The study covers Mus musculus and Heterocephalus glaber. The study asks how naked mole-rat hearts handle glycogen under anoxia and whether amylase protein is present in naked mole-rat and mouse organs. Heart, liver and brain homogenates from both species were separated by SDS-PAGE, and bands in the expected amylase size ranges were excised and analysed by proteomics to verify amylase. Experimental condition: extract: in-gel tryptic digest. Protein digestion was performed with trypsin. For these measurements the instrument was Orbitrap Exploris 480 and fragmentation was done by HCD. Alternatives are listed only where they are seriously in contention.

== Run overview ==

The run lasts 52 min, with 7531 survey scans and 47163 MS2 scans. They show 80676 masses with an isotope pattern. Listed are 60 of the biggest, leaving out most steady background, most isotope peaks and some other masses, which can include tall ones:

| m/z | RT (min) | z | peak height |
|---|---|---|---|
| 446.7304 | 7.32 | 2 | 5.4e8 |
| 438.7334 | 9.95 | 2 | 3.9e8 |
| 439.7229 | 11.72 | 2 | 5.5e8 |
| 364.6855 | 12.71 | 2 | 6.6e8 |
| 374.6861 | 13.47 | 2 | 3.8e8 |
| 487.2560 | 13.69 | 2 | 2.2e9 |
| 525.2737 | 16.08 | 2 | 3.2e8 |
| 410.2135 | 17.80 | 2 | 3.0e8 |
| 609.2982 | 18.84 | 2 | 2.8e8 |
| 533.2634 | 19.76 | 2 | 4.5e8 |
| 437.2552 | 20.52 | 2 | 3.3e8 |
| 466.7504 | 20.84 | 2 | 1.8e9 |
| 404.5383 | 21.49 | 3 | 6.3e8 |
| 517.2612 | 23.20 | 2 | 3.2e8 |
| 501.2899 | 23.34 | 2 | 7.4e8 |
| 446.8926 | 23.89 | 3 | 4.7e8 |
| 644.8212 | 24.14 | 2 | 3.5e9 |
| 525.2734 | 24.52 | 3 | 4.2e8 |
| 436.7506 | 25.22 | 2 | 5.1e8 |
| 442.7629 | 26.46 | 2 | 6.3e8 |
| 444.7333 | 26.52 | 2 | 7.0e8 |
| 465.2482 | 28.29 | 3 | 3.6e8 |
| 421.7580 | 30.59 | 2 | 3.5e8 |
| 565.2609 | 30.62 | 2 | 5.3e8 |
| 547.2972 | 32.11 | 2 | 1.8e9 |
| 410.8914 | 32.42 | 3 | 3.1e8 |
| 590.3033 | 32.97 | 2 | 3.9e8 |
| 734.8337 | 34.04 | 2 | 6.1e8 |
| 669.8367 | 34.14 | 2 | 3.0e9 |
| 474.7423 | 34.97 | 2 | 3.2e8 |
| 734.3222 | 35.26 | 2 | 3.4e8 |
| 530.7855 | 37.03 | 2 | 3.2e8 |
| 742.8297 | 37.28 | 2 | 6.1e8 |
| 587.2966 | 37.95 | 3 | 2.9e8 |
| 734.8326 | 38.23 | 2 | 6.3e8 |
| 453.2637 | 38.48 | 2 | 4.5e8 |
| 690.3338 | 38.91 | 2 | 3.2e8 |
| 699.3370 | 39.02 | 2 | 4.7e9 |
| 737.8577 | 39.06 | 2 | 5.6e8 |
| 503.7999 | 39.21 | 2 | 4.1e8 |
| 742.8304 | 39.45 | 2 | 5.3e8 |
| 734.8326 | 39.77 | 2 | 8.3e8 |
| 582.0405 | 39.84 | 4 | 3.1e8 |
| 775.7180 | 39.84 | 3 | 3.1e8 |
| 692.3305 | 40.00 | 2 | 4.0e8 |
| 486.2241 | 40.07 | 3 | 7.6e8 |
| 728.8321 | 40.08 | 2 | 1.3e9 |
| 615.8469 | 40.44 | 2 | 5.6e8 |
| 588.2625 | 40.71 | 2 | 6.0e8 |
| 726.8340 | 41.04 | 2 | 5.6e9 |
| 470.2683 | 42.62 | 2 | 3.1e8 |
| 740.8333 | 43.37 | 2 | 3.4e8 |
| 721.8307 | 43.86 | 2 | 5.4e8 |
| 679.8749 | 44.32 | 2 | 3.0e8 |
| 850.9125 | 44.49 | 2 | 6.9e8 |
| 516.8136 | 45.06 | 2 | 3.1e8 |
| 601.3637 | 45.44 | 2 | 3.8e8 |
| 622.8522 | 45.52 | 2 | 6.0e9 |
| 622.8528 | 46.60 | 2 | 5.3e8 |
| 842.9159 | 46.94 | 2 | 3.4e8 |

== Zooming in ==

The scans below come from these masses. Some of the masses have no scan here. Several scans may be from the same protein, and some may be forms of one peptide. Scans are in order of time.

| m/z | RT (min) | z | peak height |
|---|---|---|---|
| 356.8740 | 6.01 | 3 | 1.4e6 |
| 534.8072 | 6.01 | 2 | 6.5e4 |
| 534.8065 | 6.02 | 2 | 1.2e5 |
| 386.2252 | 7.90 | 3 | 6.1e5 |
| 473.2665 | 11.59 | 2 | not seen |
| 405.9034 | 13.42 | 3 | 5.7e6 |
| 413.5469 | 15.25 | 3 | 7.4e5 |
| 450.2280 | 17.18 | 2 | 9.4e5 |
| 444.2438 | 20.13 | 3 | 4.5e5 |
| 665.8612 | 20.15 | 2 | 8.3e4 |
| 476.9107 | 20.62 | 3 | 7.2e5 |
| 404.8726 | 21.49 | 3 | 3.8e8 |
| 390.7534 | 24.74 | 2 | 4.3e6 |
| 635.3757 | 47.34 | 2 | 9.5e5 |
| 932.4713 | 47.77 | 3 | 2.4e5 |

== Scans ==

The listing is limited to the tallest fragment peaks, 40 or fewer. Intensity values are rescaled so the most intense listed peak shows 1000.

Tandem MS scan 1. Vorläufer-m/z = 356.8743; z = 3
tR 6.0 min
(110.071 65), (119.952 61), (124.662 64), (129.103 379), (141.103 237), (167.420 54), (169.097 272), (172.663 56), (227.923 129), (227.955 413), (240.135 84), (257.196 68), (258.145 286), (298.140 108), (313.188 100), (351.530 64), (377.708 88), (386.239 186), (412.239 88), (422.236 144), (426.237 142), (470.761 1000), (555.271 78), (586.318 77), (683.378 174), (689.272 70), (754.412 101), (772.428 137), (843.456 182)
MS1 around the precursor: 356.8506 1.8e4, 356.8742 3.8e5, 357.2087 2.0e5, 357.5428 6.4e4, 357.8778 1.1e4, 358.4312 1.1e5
Peptide candidates:
1. KPAEEKKPAA - 99%
Fragment ions: y9^2+ = 470.76 | y3 = 258.15 | internal PA = 169.10 | internal PA-CO = 141.10 | y4 = 386.24 | y8 = 843.46 | b6 = 683.38 | y8^2+ = 422.24 | b4 = 426.24 | y7 = 772.43 | internal PAE = 298.14 | y7-H2O = 754.41 | y6-H2O^2+ = 313.19 | y7-H2O^2+ = 377.71 | y3-H2O = 240.14 | b5 = 555.27 | internal KK = 257.20

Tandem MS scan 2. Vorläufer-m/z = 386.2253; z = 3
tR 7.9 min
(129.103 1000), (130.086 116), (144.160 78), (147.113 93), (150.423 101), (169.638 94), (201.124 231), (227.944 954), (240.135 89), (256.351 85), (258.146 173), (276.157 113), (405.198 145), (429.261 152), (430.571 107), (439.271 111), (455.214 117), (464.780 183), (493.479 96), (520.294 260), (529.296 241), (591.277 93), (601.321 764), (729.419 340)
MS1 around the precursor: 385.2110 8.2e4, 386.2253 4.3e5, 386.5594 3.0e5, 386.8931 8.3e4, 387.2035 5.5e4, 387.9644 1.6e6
Peptide candidates:
1. VEAKKPVEEK - 99%
Fragment ions: y1-H2O = 129.10 | y5 = 601.32 | y6 = 729.42 | y9-H2O^2+ = 520.29 | y9^2+ = 529.30 | a2 = 201.12 | y8^2+ = 464.78 | y2-H2O = 258.15 | y7^2+ = 429.26 | y3 = 405.20 | internal PVEE = 455.21 | y1-NH3 = 130.09 | y2 = 276.16 | y1 = 147.11

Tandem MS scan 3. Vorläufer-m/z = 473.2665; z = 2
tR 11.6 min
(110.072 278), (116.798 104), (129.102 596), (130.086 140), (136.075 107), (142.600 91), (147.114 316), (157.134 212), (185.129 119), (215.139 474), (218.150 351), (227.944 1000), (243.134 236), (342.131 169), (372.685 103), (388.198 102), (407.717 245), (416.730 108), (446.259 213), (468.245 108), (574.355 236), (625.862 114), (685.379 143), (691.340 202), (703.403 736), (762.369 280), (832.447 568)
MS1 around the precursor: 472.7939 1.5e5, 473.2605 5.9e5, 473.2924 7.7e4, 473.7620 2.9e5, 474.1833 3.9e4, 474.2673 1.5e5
Peptide candidates:
1. LEEKVEAK - 95%
Fragment ions: y6 = 703.40 | y1-H2O = 129.10 | y7 = 832.45 | a2 = 215.14 | y2 = 218.15 | y1 = 147.11 | y7-H2O^2+ = 407.72 | b2 = 243.13 | y5 = 574.36 | y4 = 446.26 | y6-H2O = 685.38 | y1-NH3 = 130.09 | y7^2+ = 416.73

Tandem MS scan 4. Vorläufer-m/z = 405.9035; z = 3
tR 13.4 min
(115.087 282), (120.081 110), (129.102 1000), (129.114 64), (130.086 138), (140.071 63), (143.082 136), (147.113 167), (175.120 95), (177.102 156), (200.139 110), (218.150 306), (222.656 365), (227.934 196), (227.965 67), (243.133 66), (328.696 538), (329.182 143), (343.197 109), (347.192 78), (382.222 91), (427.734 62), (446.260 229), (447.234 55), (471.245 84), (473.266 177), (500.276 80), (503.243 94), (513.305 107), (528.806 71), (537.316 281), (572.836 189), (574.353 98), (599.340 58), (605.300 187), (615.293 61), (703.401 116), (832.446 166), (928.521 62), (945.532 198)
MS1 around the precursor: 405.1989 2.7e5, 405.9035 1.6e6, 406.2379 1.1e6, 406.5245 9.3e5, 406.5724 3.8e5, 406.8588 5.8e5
Compared with scan 3, this peptide measures about 270.17 Da heavier. The peaks in common include that scan's y1, y2, y4, y5, y6 and y7. Shifted by that mass: that scan's b2 to 513.31 (b5 here).
Peptide candidates:
1. AAKLEEKVEAK - 99%
Fragment ions: y1-H2O = 129.10 | y2 = 218.15 | a2 = 115.09 | y9^2+ = 537.32 | y4 = 446.26 | y8 = 945.53 | y10^2+ = 572.84 | y8^2+ = 473.27 | y1 = 147.11 | y7 = 832.45 | y3-H2O = 329.18 | y1-NH3 = 130.09 | b2 = 143.08 | y6 = 703.40 | y2-H2O = 200.14 | y6-H2O^2+ = 343.20 | b5 = 513.31 | y5 = 574.35 | y10^3+ = 382.22 | internal KLEE = 500.28 | y3 = 347.19 | y9-NH3^2+ = 528.81 | internal LE = 243.13

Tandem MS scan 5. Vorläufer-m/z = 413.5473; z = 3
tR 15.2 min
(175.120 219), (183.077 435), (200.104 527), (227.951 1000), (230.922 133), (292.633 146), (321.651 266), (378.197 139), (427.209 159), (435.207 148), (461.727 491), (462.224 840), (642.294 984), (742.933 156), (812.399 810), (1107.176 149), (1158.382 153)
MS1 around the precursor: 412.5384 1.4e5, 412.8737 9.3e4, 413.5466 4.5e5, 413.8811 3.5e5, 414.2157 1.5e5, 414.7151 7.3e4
Peptide candidates:
1. AQVQGLGGTHDR - 99%
Fragment ions: y6 = 642.29 | y9-NH3^2+ = 462.22 | y8 = 812.40 | b2 = 200.10 | y9-H2O^2+ = 461.73 | b2-NH3 = 183.08 | y6^2+ = 321.65 | y1 = 175.12 | y3 = 427.21 | y7^2+ = 378.20

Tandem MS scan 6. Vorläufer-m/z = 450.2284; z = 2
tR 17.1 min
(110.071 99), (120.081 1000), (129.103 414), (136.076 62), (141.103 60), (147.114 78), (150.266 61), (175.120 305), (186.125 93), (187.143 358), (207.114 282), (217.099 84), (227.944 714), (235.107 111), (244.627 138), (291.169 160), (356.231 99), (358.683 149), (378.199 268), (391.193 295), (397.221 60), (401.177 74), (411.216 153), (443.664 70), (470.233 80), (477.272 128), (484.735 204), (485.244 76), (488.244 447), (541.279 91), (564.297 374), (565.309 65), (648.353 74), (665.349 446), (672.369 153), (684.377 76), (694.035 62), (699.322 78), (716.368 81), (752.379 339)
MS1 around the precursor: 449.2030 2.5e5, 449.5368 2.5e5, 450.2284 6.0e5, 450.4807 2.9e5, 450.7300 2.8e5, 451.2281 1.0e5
Peptide candidates:
1. FSTSVSSGK - 99%
Fragment ions: Imm-F = 120.08 | y7 = 665.35 | y1-H2O = 129.10 | y6 = 564.30 | y8 = 752.38 | a2 = 207.11 | y4 = 378.20 | y3 = 291.17 | y5 = 477.27 | b2 = 235.11 | y2-H2O = 186.13 | b2-H2O = 217.10 | y1 = 147.11

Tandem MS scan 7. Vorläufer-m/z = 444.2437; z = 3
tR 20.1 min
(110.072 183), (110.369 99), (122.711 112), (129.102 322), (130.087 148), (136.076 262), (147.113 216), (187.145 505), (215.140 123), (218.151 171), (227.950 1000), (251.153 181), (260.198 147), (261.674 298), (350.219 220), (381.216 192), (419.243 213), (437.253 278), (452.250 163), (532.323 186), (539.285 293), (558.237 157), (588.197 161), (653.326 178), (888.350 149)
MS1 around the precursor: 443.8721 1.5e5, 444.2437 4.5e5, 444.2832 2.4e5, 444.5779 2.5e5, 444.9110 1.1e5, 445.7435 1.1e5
Peptide candidates:
1. VIHSIQNSAYAK - 99%
Fragment ions: y1-H2O = 129.10 | y5 = 539.29 | b4 = 437.25 | Imm-Y = 136.08 | b3 = 350.22 | y1 = 147.11 | b4-H2O = 419.24 | y3 = 381.22 | b5-H2O = 532.32 | Imm-H = 110.07 | internal IH = 251.15 | y6 = 653.33 | y2 = 218.15 | y4 = 452.25 | y1-NH3 = 130.09

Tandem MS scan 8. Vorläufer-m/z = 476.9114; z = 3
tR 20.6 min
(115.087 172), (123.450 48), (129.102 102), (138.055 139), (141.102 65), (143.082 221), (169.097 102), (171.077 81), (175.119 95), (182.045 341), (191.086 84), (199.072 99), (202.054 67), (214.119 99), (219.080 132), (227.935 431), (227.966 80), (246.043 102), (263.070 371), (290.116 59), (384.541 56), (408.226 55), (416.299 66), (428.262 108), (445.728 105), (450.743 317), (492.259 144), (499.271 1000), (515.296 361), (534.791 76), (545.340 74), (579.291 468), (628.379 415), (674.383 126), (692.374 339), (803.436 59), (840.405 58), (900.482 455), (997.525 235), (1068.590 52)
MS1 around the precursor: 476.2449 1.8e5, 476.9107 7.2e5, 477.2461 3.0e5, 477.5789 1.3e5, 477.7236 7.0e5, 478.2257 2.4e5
Peptide candidates:
1. AAAM(ox)APPEEELKR - 99%
Fragment ions: y8^2+ = 499.27 | y7 = 900.48 | y7^2+ = 450.74 | y8 = 997.53 | b2 = 143.08 | a2 = 115.09 | internal AM(ox) = 219.08 | y5 = 674.38 | internal AP = 169.10 | b3 = 214.12 | y1 = 175.12 | internal AM(ox)-CO = 191.09 | y9^2+ = 534.79 | y4 = 545.34 | y3 = 416.30 | internal AP-CO = 141.10 | internal AAM(ox) = 290.12

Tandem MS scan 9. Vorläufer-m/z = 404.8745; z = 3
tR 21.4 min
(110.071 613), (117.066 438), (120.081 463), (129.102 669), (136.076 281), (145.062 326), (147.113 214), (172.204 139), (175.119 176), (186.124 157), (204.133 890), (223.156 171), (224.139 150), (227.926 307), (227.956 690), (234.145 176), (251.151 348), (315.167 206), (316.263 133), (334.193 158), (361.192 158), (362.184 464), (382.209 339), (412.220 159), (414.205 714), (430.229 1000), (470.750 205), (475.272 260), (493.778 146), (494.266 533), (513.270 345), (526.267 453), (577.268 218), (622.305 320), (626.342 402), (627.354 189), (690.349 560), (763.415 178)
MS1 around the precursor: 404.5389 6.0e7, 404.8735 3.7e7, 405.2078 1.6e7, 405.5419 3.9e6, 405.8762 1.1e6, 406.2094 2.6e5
Peptide candidates:
1. GSQLHLM(ox)PEGK - 99%
Fragment ions: y4 = 430.23 | y2 = 204.13 | y7^2+ = 414.21 | y1-H2O = 129.10 | Imm-H = 110.07 | y6 = 690.35 | y9-NH3^2+ = 526.27 | a2 = 117.07 | internal LH = 251.15 | y5-CH4SO = 513.27 | y7-CH4SO^2+ = 382.21 | b2 = 145.06 | y5 = 577.27 | y1 = 147.11 | y3-H2O = 315.17 | y8^2+ = 470.75 | internal LH-CO = 223.16 | y4-H2O = 412.22 | y2-H2O = 186.12

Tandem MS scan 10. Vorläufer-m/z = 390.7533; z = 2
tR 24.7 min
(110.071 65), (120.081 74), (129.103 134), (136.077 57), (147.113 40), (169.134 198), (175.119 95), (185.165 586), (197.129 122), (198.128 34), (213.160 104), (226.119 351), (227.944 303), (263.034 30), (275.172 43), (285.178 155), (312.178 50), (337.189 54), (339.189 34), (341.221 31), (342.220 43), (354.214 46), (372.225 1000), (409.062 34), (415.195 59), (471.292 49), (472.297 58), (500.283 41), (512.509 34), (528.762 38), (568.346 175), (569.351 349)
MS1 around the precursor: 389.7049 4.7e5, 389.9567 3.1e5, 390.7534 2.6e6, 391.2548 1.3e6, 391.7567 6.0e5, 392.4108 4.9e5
Peptide candidates:
1. VLPVPQK - 95%
Fragment ions: y3 = 372.23 | a2 = 185.17 | internal PQ = 226.12 | internal PV-CO = 169.13 | y5 = 568.35 | y1-H2O = 129.10 | internal PV = 197.13 | b2 = 213.16 | y4 = 471.29 | y3-H2O = 354.21 | y2 = 275.17 | y1 = 147.11 | y6^2+ = 341.22

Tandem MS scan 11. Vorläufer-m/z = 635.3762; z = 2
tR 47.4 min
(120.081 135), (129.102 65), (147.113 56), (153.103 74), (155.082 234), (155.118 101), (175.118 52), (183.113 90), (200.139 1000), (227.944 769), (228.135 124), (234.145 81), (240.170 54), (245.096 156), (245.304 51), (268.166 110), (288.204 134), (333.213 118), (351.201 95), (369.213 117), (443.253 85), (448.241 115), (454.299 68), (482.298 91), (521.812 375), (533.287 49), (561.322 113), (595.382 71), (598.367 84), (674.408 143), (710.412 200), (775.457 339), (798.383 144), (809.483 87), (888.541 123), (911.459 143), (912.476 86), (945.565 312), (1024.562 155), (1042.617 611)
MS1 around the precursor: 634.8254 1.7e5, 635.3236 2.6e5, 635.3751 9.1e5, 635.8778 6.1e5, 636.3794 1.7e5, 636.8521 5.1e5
Peptide candidates:
1. NIPGITLLDVSK - 99%
Fragment ions: a2 = 200.14 | y10 = 1042.62 | y10^2+ = 521.81 | y7 = 775.46 | y9 = 945.57 | internal PG = 155.08 | y6 = 674.41 | b2 = 228.14 | y8 = 888.54 | y3 = 333.21 | internal PGIT = 369.21 | y4 = 448.24 | y5 = 561.32 | internal IPG = 268.17 | internal PGITL = 482.30 | internal TLLD = 443.25 | y2 = 234.15 | internal PGITLL = 595.38 | y1-H2O = 129.10 | y1 = 147.11

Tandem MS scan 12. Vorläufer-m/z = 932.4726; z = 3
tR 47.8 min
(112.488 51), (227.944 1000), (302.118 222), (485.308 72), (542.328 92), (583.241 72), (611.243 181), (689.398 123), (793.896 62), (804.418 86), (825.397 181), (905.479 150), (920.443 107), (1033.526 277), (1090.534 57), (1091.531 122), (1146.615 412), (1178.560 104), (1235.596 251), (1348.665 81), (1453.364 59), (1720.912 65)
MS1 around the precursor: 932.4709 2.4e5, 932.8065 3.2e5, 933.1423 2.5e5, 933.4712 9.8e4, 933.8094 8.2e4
Peptide candidates:
1. TGEGEHPVLLLPGM(ox)LGSGETDFGPQLK - 99%
Fragment ions: b11 = 1146.62 | b10 = 1033.53 | y12 = 1235.60 | internal PGM(ox) = 302.12 | y16^2+ = 825.40 | b6 = 611.24 | y8 = 905.48 | y6 = 689.40 | y10 = 1091.53 | b9 = 920.44 | y11 = 1178.56 | y5 = 542.33 | y7 = 804.42 | y13 = 1348.67 | y4 = 485.31

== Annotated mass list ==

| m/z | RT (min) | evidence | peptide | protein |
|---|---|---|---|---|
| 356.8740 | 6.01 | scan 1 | KPAEEKKPAA | Rpl4 |
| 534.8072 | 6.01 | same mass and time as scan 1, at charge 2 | KPAEEKKPAA | Rpl4 |
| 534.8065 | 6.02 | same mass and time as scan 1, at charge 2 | KPAEEKKPAA | Rpl4 |
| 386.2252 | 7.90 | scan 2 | VEAKKPVEEK | Rpl4 |
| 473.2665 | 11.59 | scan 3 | LEEKVEAK | Rpl4 |
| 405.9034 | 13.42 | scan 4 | AAKLEEKVEAK | Rpl4 |
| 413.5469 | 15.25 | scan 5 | AQVQGLGGTHDR | Dnajb2 |
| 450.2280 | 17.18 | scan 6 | FSTSVSSGK | Bphl |
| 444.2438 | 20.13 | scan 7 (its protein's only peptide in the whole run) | VIHSIQNSAYAK | TUBG2 (rests on one peptide) |
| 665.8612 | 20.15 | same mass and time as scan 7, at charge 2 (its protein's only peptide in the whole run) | VIHSIQNSAYAK | TUBG2 (rests on one peptide) |
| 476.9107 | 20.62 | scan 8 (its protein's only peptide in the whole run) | AAAM(ox)APPEEELKR | RAB3GAP1 (rests on one peptide) |
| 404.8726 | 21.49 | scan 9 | GSQLHLM(ox)PEGK | Bphl |
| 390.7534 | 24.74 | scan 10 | VLPVPQK | CSN2 of Bos taurus, a contaminant |
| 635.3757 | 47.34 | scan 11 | NIPGITLLDVSK | Rpl4 |
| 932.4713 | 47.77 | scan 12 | TGEGEHPVLLLPGM(ox)LGSGETDFGPQLK | Bphl |

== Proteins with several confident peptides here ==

- Scans 1, 2, 3, 4 and 11: 5 peptides of Large ribosomal subunit protein uL4 (Rpl4, G5AN81, Heterocephalus glaber). These scans cover residues 223-234, 358-374 and 411-420 of its 420 residues.
- Scans 6, 9 and 12: 3 peptides of Valacyclovir hydrolase isoform X3 (Bphl, A0AAX6PBW3, Heterocephalus glaber). These scans cover residues 35-43, 56-82 and 260-270 of its 290 residues.